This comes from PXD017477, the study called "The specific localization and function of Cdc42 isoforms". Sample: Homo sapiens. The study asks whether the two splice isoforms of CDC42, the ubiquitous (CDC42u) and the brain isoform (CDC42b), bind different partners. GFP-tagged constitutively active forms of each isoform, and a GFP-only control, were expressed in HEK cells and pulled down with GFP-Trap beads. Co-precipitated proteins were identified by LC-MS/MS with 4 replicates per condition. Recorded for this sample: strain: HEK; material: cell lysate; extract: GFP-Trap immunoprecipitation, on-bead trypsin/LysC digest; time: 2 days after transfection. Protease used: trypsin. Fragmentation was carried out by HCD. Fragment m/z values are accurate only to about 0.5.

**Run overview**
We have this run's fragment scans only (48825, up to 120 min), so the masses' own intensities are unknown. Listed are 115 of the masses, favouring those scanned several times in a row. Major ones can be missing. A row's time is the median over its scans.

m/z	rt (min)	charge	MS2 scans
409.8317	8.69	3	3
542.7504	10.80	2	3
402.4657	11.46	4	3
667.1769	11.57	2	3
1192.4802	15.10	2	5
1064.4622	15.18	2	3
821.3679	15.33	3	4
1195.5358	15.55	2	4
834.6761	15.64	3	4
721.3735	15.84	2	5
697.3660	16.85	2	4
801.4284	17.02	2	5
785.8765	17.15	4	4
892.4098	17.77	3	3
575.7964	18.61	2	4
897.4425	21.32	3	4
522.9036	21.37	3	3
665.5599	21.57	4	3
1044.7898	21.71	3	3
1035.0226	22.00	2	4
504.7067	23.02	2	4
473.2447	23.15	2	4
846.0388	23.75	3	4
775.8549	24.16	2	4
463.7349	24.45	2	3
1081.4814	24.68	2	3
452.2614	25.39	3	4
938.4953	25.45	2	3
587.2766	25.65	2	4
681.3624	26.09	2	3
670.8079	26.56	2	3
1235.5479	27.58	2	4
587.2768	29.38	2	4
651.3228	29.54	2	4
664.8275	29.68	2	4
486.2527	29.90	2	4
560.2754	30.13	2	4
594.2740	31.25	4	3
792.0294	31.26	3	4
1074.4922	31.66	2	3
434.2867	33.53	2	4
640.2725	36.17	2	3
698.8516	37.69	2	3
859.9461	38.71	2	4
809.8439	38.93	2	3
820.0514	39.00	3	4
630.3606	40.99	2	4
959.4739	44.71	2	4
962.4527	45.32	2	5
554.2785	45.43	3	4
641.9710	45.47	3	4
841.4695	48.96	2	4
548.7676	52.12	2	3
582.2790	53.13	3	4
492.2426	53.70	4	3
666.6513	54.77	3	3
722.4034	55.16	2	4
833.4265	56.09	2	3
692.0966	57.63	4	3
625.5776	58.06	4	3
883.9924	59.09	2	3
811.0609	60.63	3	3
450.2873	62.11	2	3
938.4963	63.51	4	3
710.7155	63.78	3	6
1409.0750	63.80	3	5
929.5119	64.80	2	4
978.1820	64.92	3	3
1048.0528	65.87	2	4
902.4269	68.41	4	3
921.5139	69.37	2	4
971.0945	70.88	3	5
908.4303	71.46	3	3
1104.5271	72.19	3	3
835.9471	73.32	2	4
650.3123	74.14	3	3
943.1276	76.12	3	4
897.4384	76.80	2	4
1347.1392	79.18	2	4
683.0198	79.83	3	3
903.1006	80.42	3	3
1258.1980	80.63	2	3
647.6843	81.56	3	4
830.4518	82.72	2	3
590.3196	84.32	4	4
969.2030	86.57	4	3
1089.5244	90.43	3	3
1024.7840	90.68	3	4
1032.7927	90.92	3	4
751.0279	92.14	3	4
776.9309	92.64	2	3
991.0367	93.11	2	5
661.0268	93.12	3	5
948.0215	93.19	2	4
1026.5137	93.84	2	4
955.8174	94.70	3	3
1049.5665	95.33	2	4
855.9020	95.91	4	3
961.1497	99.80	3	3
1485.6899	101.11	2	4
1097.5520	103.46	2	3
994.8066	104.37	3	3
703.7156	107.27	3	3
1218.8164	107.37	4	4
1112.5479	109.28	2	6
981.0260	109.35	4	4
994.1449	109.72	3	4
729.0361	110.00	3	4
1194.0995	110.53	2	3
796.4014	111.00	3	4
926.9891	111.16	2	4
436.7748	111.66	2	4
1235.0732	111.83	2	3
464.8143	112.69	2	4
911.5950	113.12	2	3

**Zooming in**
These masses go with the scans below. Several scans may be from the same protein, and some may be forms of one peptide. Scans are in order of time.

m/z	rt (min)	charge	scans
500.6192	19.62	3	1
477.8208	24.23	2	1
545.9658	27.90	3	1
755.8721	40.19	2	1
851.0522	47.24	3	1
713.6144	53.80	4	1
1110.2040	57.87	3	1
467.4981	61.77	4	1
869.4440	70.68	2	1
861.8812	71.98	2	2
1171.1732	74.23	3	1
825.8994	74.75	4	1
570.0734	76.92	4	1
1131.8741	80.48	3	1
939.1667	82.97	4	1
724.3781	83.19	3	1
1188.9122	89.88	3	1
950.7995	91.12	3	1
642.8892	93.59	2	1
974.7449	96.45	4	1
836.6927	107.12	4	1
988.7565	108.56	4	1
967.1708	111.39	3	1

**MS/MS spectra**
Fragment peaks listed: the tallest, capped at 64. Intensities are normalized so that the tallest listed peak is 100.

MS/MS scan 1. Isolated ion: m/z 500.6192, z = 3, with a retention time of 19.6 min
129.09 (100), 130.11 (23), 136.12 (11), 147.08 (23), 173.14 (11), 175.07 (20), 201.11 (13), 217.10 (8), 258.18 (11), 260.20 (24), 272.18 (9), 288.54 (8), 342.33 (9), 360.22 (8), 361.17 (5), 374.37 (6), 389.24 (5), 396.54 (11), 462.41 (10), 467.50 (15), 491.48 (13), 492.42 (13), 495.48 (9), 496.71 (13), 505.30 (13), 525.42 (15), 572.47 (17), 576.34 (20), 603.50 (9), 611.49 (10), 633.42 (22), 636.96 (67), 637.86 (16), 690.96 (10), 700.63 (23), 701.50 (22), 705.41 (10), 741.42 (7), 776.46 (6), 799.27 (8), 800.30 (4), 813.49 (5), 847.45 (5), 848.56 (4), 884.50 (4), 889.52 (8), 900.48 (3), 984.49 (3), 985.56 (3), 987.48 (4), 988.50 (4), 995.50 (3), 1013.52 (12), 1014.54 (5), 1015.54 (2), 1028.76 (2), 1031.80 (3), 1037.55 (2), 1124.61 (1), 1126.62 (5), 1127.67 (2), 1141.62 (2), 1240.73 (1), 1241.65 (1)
Assigned peaks: 129.09 y1-H2O | 147.08 y1 | 258.18 b2 | 260.20 y2 | 342.33 b6-H2O++ | 374.37 y3 | 572.47 b5 | 995.50 b9-H2O | 1013.52 b9 | 1014.54 b9 13C | 1126.62 b10 | 1127.67 b10 13C | 1240.73 b11 | 1241.65 b11 13C
Candidate: QELNSEIAKLNLK [almost certain]
From: Exostosin-like 3 (EXTL3, O43909)

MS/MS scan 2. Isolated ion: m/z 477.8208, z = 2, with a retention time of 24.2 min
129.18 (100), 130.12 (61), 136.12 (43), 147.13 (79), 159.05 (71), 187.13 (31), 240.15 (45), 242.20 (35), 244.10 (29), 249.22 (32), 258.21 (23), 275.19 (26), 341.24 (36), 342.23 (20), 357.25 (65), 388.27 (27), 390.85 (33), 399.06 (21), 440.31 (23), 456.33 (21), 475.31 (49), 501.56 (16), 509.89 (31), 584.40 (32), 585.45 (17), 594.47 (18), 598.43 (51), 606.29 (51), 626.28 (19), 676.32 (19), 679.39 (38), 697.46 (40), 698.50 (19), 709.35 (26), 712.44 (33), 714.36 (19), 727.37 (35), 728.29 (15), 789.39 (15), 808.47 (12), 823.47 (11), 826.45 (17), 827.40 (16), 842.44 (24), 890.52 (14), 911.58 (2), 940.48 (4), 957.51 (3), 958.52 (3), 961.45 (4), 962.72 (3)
Assigned peaks: 129.18 y1-H2O | 147.13 y1 | 242.20 b2 | 258.21 y2-NH3 | 275.19 y2 | 357.25 b3 | 388.27 y3 | 598.43 y5 | 808.47 b7 | 826.45 y7
Candidate: KLDPLLKK [almost certain]
From: Uncharacterized protein NECTIN3-AS1 (NECTIN3-AS1, Q1RN00)

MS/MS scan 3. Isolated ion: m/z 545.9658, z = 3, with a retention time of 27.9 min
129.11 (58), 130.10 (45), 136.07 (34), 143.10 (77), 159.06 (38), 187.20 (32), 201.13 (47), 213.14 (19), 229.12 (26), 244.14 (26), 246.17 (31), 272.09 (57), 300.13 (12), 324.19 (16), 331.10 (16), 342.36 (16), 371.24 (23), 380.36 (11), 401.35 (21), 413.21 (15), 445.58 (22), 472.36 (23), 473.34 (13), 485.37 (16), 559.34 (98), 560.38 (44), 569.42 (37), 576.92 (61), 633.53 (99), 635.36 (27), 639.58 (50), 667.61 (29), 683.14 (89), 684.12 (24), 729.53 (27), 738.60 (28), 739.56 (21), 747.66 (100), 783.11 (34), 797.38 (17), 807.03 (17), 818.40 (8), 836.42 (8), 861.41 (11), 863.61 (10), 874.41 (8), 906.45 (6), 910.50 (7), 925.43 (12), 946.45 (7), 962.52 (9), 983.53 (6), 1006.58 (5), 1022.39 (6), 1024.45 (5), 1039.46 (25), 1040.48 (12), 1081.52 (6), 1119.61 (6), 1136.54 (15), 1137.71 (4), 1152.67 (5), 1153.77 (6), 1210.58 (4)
Assigned peaks: 129.11 y1-H2O | 143.10 b2 | 244.14 a3 | 272.09 b3 | 371.24 b4 | 413.21 y3 | 569.42 y4 | 576.92 y9++ | 633.53 y10++ | 683.14 y11++ | 738.60 y12-H2O++ | 747.66 y12++ | 783.11 y13++ | 797.38 y6 | 925.43 y7 | 1022.39 y8-NH3 | 1039.46 y8 | 1040.48 y8 13C | 1152.67 y9
Candidate: AAEVLINQLDREHK [almost certain]
From: Cytoplasmic dynein 2 heavy chain 1 (DYNC2H1, Q8NCM8)

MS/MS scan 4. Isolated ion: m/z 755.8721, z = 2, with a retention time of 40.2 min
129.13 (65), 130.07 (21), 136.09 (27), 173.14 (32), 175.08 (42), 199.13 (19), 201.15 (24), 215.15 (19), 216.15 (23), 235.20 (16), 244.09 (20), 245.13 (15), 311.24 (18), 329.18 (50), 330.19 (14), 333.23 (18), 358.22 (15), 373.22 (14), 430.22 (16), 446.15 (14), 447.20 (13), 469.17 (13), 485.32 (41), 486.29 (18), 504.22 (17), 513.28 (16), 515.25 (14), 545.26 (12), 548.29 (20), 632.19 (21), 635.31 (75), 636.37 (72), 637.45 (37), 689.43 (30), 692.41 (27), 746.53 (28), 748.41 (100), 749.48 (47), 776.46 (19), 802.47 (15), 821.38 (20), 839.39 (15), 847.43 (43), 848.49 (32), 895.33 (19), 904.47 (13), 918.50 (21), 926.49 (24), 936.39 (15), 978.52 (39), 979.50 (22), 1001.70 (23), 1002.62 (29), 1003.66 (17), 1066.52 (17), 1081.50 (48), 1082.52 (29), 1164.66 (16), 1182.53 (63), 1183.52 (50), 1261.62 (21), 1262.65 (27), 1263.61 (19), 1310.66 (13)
Assigned peaks: 173.14 a2 | 175.08 y1 | 201.15 b2 | 215.15 y2-NH3 | 311.24 b3-H2O | 329.18 b3 | 333.23 y3 | 430.22 b4 | 447.20 y4 | 515.25 b5-H2O | 548.29 y5 | 635.31 y6 | 748.41 y7 | 749.48 y7 13C | 847.43 y8 | 978.52 y9 | 979.50 y9 13C | 1081.50 y10 | 1082.52 y10 13C | 1182.53 y11 | 1183.52 y11 13C | 1261.62 b12-H2O | 1262.65 b12-NH3 | 1263.61 b12-NH3 13C | 1310.66 y12
Candidate: LSQTCMVISTNTGR [highly likely]
From: Cytoplasmic dynein 2 heavy chain 1 (DYNC2H1, Q8NCM8)

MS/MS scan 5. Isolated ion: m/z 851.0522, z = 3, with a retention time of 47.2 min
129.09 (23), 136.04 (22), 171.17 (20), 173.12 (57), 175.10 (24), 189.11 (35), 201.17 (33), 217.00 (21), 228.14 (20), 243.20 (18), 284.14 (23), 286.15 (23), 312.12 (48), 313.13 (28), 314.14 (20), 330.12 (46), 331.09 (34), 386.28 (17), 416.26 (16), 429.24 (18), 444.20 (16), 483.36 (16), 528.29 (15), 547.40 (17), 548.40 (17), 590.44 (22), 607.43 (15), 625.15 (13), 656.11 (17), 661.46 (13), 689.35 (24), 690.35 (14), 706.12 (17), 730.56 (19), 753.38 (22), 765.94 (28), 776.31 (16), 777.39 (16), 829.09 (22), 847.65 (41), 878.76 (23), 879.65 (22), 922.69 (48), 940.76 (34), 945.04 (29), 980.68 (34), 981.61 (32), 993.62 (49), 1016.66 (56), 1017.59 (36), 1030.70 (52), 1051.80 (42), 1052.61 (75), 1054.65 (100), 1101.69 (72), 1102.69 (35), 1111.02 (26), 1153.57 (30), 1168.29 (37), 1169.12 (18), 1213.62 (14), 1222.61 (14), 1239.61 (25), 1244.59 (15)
Assigned peaks: 129.09 y1-H2O | 136.04 imm. Y | 189.11 a2 | 217.00 b2 | 286.15 y2-NH3 | 416.26 a5 | 444.20 b5 | 483.36 b6-H2O | 590.44 y4 | 607.43 y10++ | 689.35 y5 | 690.35 y5 13C | 730.56 y12++ | 765.94 y13++ | 847.65 y14++ | 940.76 y15++ | 1054.65 y18++ | 1111.02 y19++ | 1168.29 y21++ | 1213.62 y10
Candidate: SEGGLGGNWYAMDNSGEHVTWRK [highly likely]
From: Cation-independent mannose-6-phosphate receptor (IGF2R, P11717)

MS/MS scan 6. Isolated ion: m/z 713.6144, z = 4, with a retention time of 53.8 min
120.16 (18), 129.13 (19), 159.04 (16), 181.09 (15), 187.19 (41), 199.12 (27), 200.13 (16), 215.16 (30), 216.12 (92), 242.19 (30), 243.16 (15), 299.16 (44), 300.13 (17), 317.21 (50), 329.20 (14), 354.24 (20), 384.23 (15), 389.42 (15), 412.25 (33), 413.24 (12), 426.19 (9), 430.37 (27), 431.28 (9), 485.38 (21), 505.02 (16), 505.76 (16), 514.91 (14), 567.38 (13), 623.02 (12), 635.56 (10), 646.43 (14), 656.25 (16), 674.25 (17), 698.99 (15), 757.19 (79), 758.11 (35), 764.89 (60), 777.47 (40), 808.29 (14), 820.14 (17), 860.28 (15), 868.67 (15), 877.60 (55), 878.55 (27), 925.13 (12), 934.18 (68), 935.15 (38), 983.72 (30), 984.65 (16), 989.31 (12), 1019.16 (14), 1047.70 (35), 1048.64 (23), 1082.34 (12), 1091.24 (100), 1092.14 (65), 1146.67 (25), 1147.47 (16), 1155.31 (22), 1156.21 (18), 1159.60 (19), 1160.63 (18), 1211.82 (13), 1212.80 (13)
Assigned peaks: 199.12 b2-NH3 | 216.12 b2 | 299.16 y3-H2O or b3-H2O | 317.21 y3 or b3 | 389.42 y7++ | 412.25 y4-H2O or b4-H2O | 430.37 y4 | 431.28 y4 13C | 567.38 y5 | 623.02 y17+++ | 646.43 y12++ | 656.25 y18+++ | 698.99 y20+++ | 777.47 y7 | 808.29 y23+++ or b23+++ | 820.14 y15++ | 877.60 y16++ | 878.55 y8 | 925.13 y17-H2O++ | 934.18 y17++ | 983.72 y18++ | 1019.16 y19++ | 1047.70 y20++ | 1091.24 y21++ | 1155.31 y22++ | 1211.82 y23++ or b23++
Candidate: SQTIIQSGAVIDCEDKNGNTPLHIAAR [highly likely]
From: Serine/threonine-protein phosphatase 6 regulatory ankyrin repeat subunit A (ANKRD28, O15084)

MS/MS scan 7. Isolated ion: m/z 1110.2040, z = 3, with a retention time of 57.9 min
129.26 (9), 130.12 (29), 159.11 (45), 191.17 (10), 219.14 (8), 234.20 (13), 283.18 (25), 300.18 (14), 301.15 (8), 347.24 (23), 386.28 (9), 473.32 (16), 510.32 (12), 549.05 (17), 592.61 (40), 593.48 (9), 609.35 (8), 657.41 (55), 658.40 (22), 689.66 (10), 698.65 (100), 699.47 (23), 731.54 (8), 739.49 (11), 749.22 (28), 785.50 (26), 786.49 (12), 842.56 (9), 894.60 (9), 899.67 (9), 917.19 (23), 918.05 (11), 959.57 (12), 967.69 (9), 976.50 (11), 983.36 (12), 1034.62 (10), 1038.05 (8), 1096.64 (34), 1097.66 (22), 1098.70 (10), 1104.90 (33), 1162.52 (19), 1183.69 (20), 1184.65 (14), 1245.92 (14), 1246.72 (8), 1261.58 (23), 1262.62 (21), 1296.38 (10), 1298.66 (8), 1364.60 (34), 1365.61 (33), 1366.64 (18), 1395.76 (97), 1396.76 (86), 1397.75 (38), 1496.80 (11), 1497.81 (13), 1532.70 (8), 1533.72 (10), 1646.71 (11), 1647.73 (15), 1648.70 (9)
Assigned peaks: 130.12 y1-NH3 | 159.11 imm. W | 191.17 a2 | 219.14 b2 | 234.20 y2 | 347.24 b3 | 473.32 y5 | 510.32 b4 | 549.05 y11++ | 592.61 y12++ | 609.35 b5 | 657.41 y7 | 658.40 y7 13C | 698.65 y14++ | 731.54 b13++ | 749.22 y15++ | 785.50 y8 | 786.49 y8 13C | 917.19 b16++ | 967.69 b17++ | 976.50 b8 | 983.36 y19++ | 1034.62 y20++ | 1096.64 y11 | 1097.66 y11 13C | 1162.52 b10 | 1183.69 y12 | 1184.65 y12 13C | 1245.92 y24++ | 1261.58 b11 | 1262.62 b11 13C | 1296.38 y25++ | 1298.66 y13 | 1364.60 b12 | 1365.61 b12 13C | 1395.76 y14 | 1396.76 y14 13C | 1496.80 y15 | 1532.70 b14 | 1533.72 b14 13C | 1646.71 b15
Candidate: AFQYVETHGEVCPANWTPDSPTIKPSPAASK [highly likely]
From: Thioredoxin-dependent peroxide reductase, mitochondrial (PRDX3, P30048)

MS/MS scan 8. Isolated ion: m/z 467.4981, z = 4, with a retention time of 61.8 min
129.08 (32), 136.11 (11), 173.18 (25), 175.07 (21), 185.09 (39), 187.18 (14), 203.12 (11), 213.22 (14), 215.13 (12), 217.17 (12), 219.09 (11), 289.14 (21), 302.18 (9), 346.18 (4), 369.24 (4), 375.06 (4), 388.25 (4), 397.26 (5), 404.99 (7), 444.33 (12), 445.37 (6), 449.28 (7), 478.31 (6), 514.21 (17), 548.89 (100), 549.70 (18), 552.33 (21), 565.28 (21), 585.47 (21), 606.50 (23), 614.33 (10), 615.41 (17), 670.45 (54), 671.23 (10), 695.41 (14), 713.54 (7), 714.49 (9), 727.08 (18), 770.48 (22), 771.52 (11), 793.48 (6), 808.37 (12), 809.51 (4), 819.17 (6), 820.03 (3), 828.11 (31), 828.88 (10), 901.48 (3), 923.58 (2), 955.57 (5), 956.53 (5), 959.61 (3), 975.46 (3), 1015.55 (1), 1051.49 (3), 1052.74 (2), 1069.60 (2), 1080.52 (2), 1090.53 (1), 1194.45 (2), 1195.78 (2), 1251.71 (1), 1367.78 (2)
Assigned peaks: 175.07 y1 | 185.09 a2 | 213.22 b2 | 289.14 y2 | 514.21 y12+++ | 548.89 y8++ | 552.33 y13+++ | 565.28 y4 | 585.47 b10-H2O++ or y14+++ | 606.50 y9++ | 670.45 y10++ | 727.08 y11++ | 770.48 y12++ | 793.48 y6 | 828.11 y13++ | 901.48 b8-NH3
Candidate: LVDSIKDFRLDFENR [almost certain]
From: Cytoplasmic dynein 2 heavy chain 1 (DYNC2H1, Q8NCM8)

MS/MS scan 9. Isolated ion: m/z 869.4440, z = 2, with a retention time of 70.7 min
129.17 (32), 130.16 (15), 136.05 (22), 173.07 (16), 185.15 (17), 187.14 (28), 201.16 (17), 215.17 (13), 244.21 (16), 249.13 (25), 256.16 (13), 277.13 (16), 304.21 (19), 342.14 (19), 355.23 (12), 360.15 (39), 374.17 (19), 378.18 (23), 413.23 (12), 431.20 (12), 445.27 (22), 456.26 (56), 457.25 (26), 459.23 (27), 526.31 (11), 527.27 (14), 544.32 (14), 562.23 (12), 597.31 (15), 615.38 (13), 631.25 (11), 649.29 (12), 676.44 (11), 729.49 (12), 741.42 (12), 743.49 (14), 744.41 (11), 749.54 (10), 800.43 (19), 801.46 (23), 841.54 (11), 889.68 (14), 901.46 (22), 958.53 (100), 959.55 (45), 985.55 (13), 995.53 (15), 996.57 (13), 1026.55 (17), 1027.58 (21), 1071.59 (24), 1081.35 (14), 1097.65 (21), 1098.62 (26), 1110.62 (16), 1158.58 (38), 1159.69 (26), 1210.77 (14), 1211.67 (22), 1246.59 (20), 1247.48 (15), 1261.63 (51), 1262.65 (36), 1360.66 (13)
Assigned peaks: 129.17 y1-H2O | 249.13 a2 | 277.13 b2 | 360.15 b3-H2O | 374.17 y4 | 378.18 b3 | 445.27 y5 | 459.23 b4-H2O | 526.31 y6-H2O | 527.27 y6-NH3 or y12-H2O++ | 544.32 y6 | 562.23 b5-H2O | 597.31 y7-H2O | 615.38 y7 | 649.29 b6-H2O | 729.49 y8 | 800.43 y9 | 901.46 y10 | 958.53 y11 | 959.55 y11 13C | 1071.59 y12 | 1158.58 y13 | 1159.69 y13 13C | 1261.63 y14 | 1262.65 y14 13C | 1360.66 y15
Candidate: EFTVCSIGTANAVAGAVK [highly likely]
From: Nuclear pore complex protein Nup160 (NUP160, Q12769)

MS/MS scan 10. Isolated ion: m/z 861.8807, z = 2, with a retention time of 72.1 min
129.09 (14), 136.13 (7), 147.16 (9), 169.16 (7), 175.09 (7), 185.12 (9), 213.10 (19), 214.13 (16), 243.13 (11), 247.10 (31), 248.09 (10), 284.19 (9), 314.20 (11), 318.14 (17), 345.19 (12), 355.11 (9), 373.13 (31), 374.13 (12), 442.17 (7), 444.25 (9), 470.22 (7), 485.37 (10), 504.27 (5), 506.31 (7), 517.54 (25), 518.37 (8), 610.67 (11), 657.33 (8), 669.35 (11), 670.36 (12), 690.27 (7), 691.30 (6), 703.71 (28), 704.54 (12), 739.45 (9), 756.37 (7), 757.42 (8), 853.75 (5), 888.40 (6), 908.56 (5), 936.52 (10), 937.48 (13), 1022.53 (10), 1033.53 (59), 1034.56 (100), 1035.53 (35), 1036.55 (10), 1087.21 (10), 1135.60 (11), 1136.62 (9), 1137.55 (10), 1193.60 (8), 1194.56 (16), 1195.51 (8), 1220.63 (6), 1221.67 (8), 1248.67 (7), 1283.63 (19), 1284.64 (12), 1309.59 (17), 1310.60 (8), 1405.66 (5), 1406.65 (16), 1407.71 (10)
Assigned peaks: 129.09 y1-H2O | 136.13 imm. Y | 147.16 y1 | 247.10 b2 | 318.14 b3 | 506.31 y4 | 517.54 y9++ | 669.35 y5 | 690.27 b7 | 703.71 y13++ | 936.52 y8 | 937.48 b10-H2O | 1033.53 y9 | 1193.60 y11 | 1405.66 y13
Candidate: MDAPDGCPPAVYEVMK [highly likely]
From: Tyrosine-protein kinase CSK (CSK, P41240)

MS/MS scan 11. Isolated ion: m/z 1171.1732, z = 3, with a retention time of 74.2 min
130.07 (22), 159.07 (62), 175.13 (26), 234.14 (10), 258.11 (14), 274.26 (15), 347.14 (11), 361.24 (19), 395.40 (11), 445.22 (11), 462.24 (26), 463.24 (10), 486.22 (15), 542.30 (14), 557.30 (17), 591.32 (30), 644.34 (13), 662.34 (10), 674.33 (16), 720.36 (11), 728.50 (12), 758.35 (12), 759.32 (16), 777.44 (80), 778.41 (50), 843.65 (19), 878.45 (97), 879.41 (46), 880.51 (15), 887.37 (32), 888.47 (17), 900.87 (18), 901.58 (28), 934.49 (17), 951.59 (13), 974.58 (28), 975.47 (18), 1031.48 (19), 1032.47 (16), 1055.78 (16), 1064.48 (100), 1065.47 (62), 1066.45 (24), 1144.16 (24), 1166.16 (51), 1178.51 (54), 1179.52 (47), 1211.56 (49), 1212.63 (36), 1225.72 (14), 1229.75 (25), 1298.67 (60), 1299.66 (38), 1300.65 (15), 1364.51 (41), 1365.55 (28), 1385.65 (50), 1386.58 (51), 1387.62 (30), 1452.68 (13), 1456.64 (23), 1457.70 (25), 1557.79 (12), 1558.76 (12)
Assigned peaks: 159.07 imm. W | 175.13 y1 | 274.26 y2 | 361.24 y3 | 445.22 y4-NH3 | 462.24 y4 | 463.24 y4 13C | 486.22 b4 | 557.30 b5 | 591.32 y5 | 644.34 b6 | 720.36 y6 | 758.35 b7 | 759.32 y7-H2O | 777.44 y7 | 778.41 y7 13C | 878.45 y8 | 879.41 y8 13C | 887.37 b8 | 888.47 b8 13C | 934.49 b17++ | 1031.48 b10 | 1032.47 b10 13C | 1064.48 y9 | 1065.47 y9 13C | 1178.51 b11 | 1179.52 b11 13C | 1211.56 y10 | 1212.63 y10 13C | 1298.67 y11 | 1299.66 y11 13C | 1364.51 b12 | 1365.55 b12 13C | 1385.65 y12 | 1386.58 y12 13C | 1456.64 y13 | 1457.70 y13 13C | 1557.79 y14 | 1558.76 y14 13C
Candidate: AREEASNESGFWSADETSTASSFWTGEETSVR [almost certain]
From: G-protein coupled receptor-associated sorting protein 2 (GPRASP2, Q96D09)

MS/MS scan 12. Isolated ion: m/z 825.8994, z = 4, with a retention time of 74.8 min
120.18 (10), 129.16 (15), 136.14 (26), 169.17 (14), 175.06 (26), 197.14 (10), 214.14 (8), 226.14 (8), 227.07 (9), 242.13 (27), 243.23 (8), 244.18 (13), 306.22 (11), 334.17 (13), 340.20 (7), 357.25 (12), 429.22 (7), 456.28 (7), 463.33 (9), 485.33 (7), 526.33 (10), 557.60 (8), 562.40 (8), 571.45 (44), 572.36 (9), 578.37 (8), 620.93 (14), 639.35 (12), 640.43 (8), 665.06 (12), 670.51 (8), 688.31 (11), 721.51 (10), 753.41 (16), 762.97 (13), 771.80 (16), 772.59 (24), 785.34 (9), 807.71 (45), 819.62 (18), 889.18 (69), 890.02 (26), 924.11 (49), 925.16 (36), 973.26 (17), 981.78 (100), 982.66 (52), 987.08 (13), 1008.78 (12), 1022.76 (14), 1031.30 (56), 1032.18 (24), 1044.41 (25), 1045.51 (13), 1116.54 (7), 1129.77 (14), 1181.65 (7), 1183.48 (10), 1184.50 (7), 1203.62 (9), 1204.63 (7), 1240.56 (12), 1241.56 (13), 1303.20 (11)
Assigned peaks: 136.14 imm. Y | 175.06 y1 | 214.14 a2 | 242.13 b2 | 340.20 b3-NH3 | 357.25 b3 | 429.22 y7++ | 571.45 b10++ | 620.93 b11++ | 639.35 y5-NH3 | 665.06 y11++ | 670.51 b12++ | 721.51 y12++ | 753.41 y6-NH3 or y20+++ | 762.97 b14++ | 771.80 y13++ | 807.71 y14++ | 889.18 y15++ | 924.11 y16++ | 981.78 y17++ | 987.08 b18++ | 1031.30 y18++ | 1044.41 b9 | 1045.51 b9 13C | 1240.56 b11
Candidate: LQDPKDDECPVVNAYATLIENDSNPEVRR [highly likely]
From: Condensin complex subunit 3 (NCAPG, Q9BPX3)

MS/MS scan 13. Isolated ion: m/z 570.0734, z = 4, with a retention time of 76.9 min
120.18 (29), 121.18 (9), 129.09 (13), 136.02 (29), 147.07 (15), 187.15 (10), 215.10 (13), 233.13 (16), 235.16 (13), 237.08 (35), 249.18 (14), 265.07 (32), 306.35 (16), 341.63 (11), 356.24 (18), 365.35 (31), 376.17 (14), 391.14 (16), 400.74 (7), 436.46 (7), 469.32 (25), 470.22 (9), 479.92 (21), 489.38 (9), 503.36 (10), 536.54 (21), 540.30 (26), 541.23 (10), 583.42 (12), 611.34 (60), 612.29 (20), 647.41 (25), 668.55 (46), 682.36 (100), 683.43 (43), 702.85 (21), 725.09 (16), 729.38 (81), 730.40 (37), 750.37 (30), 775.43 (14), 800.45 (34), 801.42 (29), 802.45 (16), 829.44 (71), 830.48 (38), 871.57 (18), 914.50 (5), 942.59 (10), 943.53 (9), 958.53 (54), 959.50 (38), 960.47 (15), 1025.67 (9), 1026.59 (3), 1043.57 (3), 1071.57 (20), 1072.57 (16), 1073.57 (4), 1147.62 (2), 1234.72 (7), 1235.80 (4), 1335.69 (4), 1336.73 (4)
Assigned peaks: 120.18 imm. F | 129.09 a1 or y1-H2O | 136.02 imm. Y | 147.07 y1 | 235.16 b4++ | 306.35 b6++ | 341.63 b7++ | 356.24 b3 | 365.35 y6++ | 400.74 y7++ | 436.46 y8++ | 469.32 b4 | 470.22 b4 13C | 479.92 y9++ | 503.36 y4 | 536.54 y10++ | 540.30 b5 | 541.23 b5 13C | 611.34 b6 | 612.29 b6 13C | 668.55 y12++ | 682.36 b7 | 683.43 b7 13C | 725.09 y13++ | 729.38 y6 | 730.40 y6 13C | 800.45 y7 | 829.44 b8 | 830.48 b8 13C | 871.57 y8 | 914.50 a9 | 942.59 b9 | 958.53 y9 | 959.50 y9 13C | 1025.67 y19++ | 1043.57 b10 | 1071.57 y10 | 1072.57 y10 13C | 1234.72 y11 | 1235.80 y11 13C | 1335.69 y12 | 1336.73 y12 13C
Candidate: RAQLAAAFITYLSAAPESLRK [almost certain]
From: Cytoplasmic dynein 2 heavy chain 1 (DYNC2H1, Q8NCM8)

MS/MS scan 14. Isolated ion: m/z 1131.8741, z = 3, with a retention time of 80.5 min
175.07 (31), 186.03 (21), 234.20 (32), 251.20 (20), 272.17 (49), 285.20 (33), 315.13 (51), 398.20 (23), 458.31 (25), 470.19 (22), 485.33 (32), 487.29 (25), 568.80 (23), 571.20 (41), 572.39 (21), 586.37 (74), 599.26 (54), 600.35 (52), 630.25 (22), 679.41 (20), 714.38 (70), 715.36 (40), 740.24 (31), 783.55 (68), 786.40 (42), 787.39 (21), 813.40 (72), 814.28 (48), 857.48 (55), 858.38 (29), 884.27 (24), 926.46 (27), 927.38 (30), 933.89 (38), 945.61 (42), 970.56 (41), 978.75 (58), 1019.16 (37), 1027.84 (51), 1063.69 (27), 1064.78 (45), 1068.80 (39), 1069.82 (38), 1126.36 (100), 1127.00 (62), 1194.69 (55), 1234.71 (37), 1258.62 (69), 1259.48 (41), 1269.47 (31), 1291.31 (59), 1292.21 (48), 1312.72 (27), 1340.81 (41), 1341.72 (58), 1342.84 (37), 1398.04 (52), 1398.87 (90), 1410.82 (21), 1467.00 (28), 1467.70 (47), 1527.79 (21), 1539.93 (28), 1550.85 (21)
Assigned peaks: 175.07 y1 | 186.03 b2 | 272.17 y2 | 315.13 b3 | 398.20 b7-H2O++ | 470.19 y4-NH3 | 487.29 y4 | 599.26 b5 | 600.35 y5 | 630.25 b11++ | 679.41 b12++ | 714.38 b6 | 715.36 b6 13C | 783.55 y13++ | 786.40 y6 | 787.39 y6 13C | 813.40 b7 | 814.28 b7 13C | 857.48 y7 | 858.38 y7 13C | 927.38 b8 | 933.89 y16++ | 970.56 y8 | 1019.16 y18++ | 1068.80 y19++ | 1194.69 y10 | 1258.62 b11 | 1259.48 b11 13C | 1269.47 b23++ | 1291.31 y23++ | 1340.81 y24++ | 1341.72 y11 | 1342.84 y11 13C | 1398.04 y25++ or b25++ | 1467.00 y26++ | 1527.79 b14
Candidate: ANEFHDVNCEVVAVSVDSHFSHLAWINTPR [highly likely]
From: Thioredoxin-dependent peroxide reductase, mitochondrial (PRDX3, P30048)

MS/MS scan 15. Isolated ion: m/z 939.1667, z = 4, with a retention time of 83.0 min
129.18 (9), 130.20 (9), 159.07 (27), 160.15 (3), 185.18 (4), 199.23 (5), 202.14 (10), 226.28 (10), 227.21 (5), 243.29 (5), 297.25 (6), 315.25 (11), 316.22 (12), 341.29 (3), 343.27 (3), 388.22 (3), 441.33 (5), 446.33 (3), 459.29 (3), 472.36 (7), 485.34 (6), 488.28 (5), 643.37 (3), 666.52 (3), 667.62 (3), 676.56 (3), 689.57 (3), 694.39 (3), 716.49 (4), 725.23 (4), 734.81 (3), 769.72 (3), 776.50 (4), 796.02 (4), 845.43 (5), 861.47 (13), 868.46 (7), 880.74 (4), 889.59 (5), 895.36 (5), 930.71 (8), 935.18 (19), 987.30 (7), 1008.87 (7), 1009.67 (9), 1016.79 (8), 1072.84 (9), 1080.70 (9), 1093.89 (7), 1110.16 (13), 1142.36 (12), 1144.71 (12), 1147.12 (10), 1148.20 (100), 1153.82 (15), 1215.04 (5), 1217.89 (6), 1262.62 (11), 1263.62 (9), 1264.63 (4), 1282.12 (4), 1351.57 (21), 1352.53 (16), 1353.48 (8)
Assigned peaks: 316.22 y3 | 388.22 b4 | 441.33 b5-H2O | 459.29 b5 | 472.36 y4 | 716.49 b7 | 845.43 b8 | 861.47 y16++ or y8-NH3 | 1072.84 y20-H2O++ or y20-NH3++ | 1147.12 b31+++
Candidate: GTQTAKEEMEM[+15.9949]DPKPDLDSD[-18.0106]SWCLLGTDSCRPSL [less likely]; alternatively GTQTAKEEMEM[+15.9949]DPKPDLDS[-18.0106]DSWCLLGTDSCRPSL [less likely]; alternatively GTQTAKEEM[+15.9949]EMDPKPDLDS[-18.0106]DSWCLLGTDSCRPSL [less likely]; alternatively GTQTAKEEMEM[+15.9949]DPKPDLDSDS[-18.0106]WCLLGTDSCRPSL [less likely]
The site of the modification is ambiguous.
From: Serine/threonine-protein kinase Nek9 (NEK9, Q8TD19), if the peptide is right

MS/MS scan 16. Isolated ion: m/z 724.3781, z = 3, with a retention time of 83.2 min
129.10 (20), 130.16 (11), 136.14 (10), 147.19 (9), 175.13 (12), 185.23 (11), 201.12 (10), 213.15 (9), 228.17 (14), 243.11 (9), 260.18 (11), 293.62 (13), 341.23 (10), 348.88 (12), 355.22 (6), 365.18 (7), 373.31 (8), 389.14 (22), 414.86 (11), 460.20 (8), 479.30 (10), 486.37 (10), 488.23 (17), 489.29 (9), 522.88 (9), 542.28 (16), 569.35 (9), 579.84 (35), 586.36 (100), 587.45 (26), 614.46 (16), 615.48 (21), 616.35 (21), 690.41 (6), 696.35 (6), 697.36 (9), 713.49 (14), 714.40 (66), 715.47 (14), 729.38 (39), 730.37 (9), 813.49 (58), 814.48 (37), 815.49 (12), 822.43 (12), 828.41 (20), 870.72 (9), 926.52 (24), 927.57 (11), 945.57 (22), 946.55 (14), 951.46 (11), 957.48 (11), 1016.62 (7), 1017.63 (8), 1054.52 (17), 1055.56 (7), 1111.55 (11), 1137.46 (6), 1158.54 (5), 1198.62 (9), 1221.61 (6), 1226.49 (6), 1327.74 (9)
Assigned peaks: 129.10 y1-H2O | 147.19 y1 | 185.23 b2 | 260.18 y2 | 373.31 y3 | 479.30 a5 | 486.37 y4 | 569.35 b11-H2O++ | 614.46 y5 | 696.35 y6-NH3 | 713.49 y6 | 822.43 b8 | 945.57 y8 | 946.55 y8 13C | 951.46 b9 | 1016.62 y9 | 1054.52 b10 | 1055.56 b10 13C | 1137.46 b11-H2O | 1226.49 b12
Candidate: ALHQGDSLECTAMTVQILLK [highly likely]
From: Coatomer subunit epsilon (COPE, O14579)

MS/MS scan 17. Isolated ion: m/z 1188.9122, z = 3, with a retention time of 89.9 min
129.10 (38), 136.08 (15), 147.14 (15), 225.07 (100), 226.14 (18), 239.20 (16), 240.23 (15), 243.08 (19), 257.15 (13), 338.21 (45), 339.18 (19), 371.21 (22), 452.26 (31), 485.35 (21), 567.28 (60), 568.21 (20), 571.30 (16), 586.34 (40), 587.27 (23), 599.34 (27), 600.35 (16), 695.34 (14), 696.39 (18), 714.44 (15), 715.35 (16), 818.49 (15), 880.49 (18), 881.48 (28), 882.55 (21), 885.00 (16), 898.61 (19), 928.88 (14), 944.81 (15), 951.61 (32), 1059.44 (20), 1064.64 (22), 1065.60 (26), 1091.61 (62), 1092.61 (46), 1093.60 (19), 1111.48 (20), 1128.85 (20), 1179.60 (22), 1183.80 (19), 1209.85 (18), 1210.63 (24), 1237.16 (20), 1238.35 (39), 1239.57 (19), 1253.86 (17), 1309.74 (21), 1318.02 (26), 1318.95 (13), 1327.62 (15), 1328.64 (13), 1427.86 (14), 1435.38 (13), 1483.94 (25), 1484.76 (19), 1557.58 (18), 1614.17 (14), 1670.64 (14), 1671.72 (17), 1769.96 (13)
Assigned peaks: 129.10 y1-H2O | 147.14 y1 | 225.07 b2 | 338.21 b3 | 452.26 b4 | 571.30 a5 | 599.34 b5 | 714.44 b13++ | 881.48 y9 | 885.00 y18++ | 1059.44 b9 | 1091.61 y11 | 1092.61 y11 13C | 1128.85 b21++ | 1253.86 y25++ | 1309.74 y13 | 1318.02 y26++ | 1427.86 b13 | 1483.94 y29++ or y15 | 1557.58 y30++ | 1614.17 y31++ | 1670.64 y32++
Candidate: SHLNFSMLESPALHCQ[+0.9840]PSTSSAFPIGSSGFSLVK [less likely]; alternatively SHLNFSMLESPALHCQPSTSSAFPIGSSGFSLVK at M+1 [less likely]
A deamidated peptide is hard to tell from a heavier isotope of the unmodified one.
From: Nuclear pore complex protein Nup153 (NUP153, P49790), if the peptide is right

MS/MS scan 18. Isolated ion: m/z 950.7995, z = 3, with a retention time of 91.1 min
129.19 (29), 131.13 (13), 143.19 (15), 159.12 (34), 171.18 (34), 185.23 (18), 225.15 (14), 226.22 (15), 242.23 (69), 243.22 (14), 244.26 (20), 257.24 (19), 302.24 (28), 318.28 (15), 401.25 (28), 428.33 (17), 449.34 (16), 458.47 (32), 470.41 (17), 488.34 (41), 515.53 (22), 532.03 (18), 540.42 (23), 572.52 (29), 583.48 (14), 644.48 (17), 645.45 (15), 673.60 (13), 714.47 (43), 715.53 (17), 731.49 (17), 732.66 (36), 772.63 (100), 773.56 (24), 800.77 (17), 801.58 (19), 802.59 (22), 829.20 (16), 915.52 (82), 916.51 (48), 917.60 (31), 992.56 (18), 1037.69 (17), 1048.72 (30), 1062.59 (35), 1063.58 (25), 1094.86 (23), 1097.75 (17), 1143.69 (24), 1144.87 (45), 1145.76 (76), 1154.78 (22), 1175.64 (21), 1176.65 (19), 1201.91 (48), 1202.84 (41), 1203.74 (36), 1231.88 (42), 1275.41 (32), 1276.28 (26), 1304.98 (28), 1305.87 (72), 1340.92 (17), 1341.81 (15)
Assigned peaks: 225.15 b2-NH3 | 242.23 b2 | 428.33 b4-H2O | 644.48 y6 | 731.49 y7 | 802.59 y8 or y22+++ | 992.56 y10 | 1097.75 y20++ | 1143.69 b21-H2O++ | 1154.78 y21++ | 1231.88 y23++ | 1304.98 y24++
Candidate: IQFGPNVNFVFETHDLSCASPATISR [highly likely]
From: Cytoplasmic dynein 2 heavy chain 1 (DYNC2H1, Q8NCM8)

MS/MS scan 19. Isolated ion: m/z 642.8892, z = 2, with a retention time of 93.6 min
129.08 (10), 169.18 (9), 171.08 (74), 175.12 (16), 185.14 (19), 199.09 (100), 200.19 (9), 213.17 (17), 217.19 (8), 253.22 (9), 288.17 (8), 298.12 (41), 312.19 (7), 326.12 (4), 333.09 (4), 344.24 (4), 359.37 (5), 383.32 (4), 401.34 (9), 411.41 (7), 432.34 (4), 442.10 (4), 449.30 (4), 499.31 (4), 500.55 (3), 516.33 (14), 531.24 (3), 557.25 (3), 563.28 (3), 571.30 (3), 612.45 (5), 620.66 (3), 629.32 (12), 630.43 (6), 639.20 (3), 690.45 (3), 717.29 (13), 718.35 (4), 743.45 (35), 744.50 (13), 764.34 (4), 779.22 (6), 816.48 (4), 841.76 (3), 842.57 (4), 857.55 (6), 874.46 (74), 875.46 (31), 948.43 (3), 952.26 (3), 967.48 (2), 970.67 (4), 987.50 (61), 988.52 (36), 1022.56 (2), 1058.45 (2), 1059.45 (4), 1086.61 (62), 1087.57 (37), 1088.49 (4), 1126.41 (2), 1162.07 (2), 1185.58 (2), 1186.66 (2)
Assigned peaks: 171.08 a2 | 175.12 y1 | 199.09 b2 | 288.17 y2 | 298.12 b3 | 401.34 y3 | 411.41 b4 | 499.31 y4-NH3 | 516.33 y4 | 612.45 y5-NH3 | 629.32 y5 | 630.43 y5 13C | 743.45 y6 | 744.50 y6 13C | 874.46 y7 | 875.46 y7 13C | 987.50 y8 | 988.52 y8 13C | 1086.61 y9 | 1087.57 y9 13C
Candidate: VVVLMNIDLLR [almost certain]
From: Cytoplasmic dynein 2 heavy chain 1 (DYNC2H1, Q8NCM8)

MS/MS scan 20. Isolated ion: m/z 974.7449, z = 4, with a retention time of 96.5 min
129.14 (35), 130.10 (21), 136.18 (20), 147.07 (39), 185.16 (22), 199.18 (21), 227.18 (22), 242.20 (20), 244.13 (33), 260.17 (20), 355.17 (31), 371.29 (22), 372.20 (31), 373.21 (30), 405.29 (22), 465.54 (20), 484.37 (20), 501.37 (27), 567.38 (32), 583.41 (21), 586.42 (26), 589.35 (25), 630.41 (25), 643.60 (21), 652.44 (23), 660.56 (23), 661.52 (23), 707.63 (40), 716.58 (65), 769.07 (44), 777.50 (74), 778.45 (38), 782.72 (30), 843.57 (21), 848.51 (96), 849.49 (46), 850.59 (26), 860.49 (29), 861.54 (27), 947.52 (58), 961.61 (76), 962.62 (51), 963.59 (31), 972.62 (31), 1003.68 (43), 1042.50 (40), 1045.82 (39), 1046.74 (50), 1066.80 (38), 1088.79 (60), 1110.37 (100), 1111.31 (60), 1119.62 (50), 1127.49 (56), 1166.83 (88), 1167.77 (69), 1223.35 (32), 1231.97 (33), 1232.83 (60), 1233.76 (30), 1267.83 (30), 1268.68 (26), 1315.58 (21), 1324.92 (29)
Assigned peaks: 129.14 y1-H2O | 136.18 imm. Y | 147.07 y1 | 242.20 y2-H2O | 260.17 y2 | 484.37 y4-NH3 | 501.37 y4 | 583.41 b5 | 630.41 y5 | 652.44 b11++ | 716.58 b12++ | 777.50 y6 | 778.45 y6 13C | 848.51 y7 | 849.49 y7 13C | 860.49 b7 or y15++ | 947.52 b8 | 961.61 y8 | 962.62 y8 13C | 1042.50 b9-H2O | 1110.37 y19++ | 1119.62 y10 | 1166.83 y20++ | 1223.35 y31+++ or y21-H2O++ | 1231.97 y21++ | 1267.83 b21++
Candidate: QVAHFYNSIDQQMIQSQRPMMLQSALAFEQIIK at M+2 [highly likely]
From: Cytoplasmic dynein 2 heavy chain 1 (DYNC2H1, Q8NCM8)

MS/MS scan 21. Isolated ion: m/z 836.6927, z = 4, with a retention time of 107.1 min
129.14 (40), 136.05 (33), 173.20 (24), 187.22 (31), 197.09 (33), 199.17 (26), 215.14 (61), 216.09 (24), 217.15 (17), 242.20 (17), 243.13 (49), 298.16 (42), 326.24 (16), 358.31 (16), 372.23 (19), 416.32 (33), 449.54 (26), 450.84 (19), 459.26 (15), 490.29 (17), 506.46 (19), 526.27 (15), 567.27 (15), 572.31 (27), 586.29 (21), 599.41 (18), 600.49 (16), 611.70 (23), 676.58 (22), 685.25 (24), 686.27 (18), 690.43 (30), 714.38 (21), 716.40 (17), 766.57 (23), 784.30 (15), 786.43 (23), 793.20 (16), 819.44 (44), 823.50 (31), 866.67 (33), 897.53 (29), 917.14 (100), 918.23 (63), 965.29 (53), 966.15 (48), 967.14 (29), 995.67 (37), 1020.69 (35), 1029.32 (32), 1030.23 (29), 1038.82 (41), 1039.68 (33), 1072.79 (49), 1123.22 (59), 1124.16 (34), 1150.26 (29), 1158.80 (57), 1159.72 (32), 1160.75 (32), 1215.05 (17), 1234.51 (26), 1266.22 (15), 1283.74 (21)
Assigned peaks: 129.14 y1-H2O | 215.14 a2 | 243.13 b2 | 358.31 y3-H2O | 372.23 b3 | 459.26 b4 | 490.29 y4 | 572.31 b5 | 586.29 y5-NH3 | 685.25 b6 | 690.43 y6 | 766.57 y13++ | 786.43 a7 | 819.44 y7 | 897.53 b8-H2O | 965.29 y17++ | 1029.32 y18++ | 1072.79 y19++ | 1123.22 y20++ | 1150.26 b21++ | 1158.80 y21++ | 1215.05 y22++
Candidate: LEESLLETLATSQGNILENKDLIESLNQTK [almost certain]
From: Cytoplasmic dynein 2 heavy chain 1 (DYNC2H1, Q8NCM8)

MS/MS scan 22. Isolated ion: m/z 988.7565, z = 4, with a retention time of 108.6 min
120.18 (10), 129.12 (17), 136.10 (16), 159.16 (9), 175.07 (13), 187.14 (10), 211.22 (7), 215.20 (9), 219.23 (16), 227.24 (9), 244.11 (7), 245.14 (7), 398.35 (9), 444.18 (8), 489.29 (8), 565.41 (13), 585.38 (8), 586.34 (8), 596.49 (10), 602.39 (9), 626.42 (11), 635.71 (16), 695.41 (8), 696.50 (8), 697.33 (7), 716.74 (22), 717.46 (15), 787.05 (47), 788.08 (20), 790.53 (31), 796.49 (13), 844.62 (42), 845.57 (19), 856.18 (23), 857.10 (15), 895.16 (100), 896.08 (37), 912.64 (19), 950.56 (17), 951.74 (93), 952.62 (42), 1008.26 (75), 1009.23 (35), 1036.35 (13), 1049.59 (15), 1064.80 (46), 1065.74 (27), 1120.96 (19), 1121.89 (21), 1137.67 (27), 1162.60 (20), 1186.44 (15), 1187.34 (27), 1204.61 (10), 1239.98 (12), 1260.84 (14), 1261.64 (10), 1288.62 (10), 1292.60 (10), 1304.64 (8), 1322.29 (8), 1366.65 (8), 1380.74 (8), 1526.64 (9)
Assigned peaks: 120.18 imm. F | 136.10 imm. Y | 175.07 y1 | 187.14 y3++ | 219.23 b2 | 245.14 b5++ | 444.18 y4 | 489.29 b5 | 565.41 y10++ | 635.71 b13++ | 716.74 b14++ | 787.05 y15++ | 790.53 b15++ | 844.62 y16++ | 856.18 b16++ | 895.16 y24+++ or y17++ | 912.64 b17++ | 951.74 y18++ | 1008.26 y19++ | 1036.35 b11-H2O | 1064.80 y20++ | 1120.96 y21++ or b32-H2O+++
Candidate: FAAQAAHQGTASQYFMLLLLTDGAVTDVEATREAVVR at M+1 [more likely than not]
From: Copine-1 (CPNE1, Q99829), if the peptide is right

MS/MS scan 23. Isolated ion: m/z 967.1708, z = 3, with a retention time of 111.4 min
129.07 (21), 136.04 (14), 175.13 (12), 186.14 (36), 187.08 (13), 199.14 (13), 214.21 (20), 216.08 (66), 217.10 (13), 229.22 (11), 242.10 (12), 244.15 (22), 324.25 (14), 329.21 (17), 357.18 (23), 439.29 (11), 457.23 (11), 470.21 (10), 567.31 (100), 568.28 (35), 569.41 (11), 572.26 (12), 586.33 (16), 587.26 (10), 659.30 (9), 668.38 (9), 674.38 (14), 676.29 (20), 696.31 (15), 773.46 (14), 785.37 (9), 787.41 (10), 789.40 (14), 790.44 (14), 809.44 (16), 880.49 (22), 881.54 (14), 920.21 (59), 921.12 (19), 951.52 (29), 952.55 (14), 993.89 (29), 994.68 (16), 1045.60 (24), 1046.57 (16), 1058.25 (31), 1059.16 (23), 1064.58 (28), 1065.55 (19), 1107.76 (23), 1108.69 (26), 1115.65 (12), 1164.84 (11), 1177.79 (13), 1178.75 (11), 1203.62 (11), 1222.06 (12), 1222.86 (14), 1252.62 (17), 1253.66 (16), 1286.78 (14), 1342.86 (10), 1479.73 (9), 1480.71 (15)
Assigned peaks: 136.04 imm. Y | 175.13 y1 | 199.14 b2-NH3 | 216.08 b2 | 244.15 y2-H2O | 329.21 b3 | 439.29 b4-H2O | 457.23 b4 | 572.26 b5 | 668.38 b6-NH3 | 674.38 y6 | 773.46 y7 | 790.44 y14++ | 920.21 y16++ | 993.89 y17++ | 1058.25 y18++ | 1115.65 y10 | 1164.84 y20++ | 1222.06 y21++ | 1252.62 y11 | 1253.66 y11 13C | 1342.86 y23++ | 1480.71 y13
Candidate: SQLQDLVEFPYVN[Deamidated]LHNEVVGIIESR [more likely than not]; alternatively SQLQDLVEFPYVNLHNEVVGIIESR at M+1 [less likely]; alternatively SQLQDLVEFPYVNLHN[Deamidated]EVVGIIESR [less likely]
From: Nuclear pore complex protein Nup160 (NUP160, Q12769)

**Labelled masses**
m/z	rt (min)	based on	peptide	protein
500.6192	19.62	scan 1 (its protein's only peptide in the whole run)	QELNSEIAKLNLK	EXTL3 (rests on one peptide)
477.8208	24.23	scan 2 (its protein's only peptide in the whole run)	KLDPLLKK	NECTIN3-AS1 (rests on one peptide)
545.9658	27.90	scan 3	AAEVLINQLDREHK	DYNC2H1
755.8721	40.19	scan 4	LSQTCMVISTNTGR	DYNC2H1
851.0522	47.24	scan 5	SEGGLGGNWYAMDNSGEHVTWRK	IGF2R
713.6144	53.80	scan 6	SQTIIQSGAVIDCEDKNGNTPLHIAAR	ANKRD28
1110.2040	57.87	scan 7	AFQYVETHGEVCPANWTPDSPTIKPSPAASK	PRDX3
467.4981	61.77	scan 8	LVDSIKDFRLDFENR	DYNC2H1
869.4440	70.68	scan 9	EFTVCSIGTANAVAGAVK	NUP160
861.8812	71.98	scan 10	MDAPDGCPPAVYEVMK	CSK
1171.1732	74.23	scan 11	AREEASNESGFWSADETSTASSFWTGEETSVR	GPRASP2
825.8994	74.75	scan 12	LQDPKDDECPVVNAYATLIENDSNPEVRR	NCAPG
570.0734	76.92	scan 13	RAQLAAAFITYLSAAPESLRK	DYNC2H1
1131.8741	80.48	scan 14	ANEFHDVNCEVVAVSVDSHFSHLAWINTPR	PRDX3
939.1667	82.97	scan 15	GTQTAKEEMEM[+15.9949]DPKPDLDSD[-18.0106]SWCLLGTDSCRPSL (only a guess)	NEK9, if the peptide is right
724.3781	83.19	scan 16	ALHQGDSLECTAMTVQILLK	COPE
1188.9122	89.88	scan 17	SHLNFSMLESPALHCQ[+0.9840]PSTSSAFPIGSSGFSLVK (only a guess)	NUP153, if the peptide is right
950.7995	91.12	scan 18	IQFGPNVNFVFETHDLSCASPATISR	DYNC2H1
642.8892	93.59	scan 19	VVVLMNIDLLR	DYNC2H1
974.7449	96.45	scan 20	QVAHFYNSIDQQMIQSQRPMMLQSALAFEQIIK at M+2	DYNC2H1
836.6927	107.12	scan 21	LEESLLETLATSQGNILENKDLIESLNQTK	DYNC2H1
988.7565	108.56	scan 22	FAAQAAHQGTASQYFMLLLLTDGAVTDVEATREAVVR at M+1 (uncertain)	CPNE1, if the peptide is right
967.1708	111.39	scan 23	SQLQDLVEFPYVN[Deamidated]LHNEVVGIIESR (modification uncertain)	NUP160

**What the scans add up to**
- Scans 3, 4, 8, 13, 18, 19, 20 and 21: 8 peptides of Cytoplasmic dynein 2 heavy chain 1 (DYNC2H1, Q8NCM8). These scans cover residues 448-462, 619-651, 703-713, 2084-2109, 2331-2344, 3171-3184, 3203-3223 and 3436-3465 of its 4307 residues.
- Scans 7 and 14: 2 peptides of Thioredoxin-dependent peroxide reductase, mitochondrial (PRDX3, P30048). These scans cover residues 119-148 and 218-248 of its 256 residues.
- Scans 9 and 23: 2 peptides of Nuclear pore complex protein Nup160 (NUP160, Q12769). These scans cover residues 61-78 and 1045-1069 of its 1436 residues.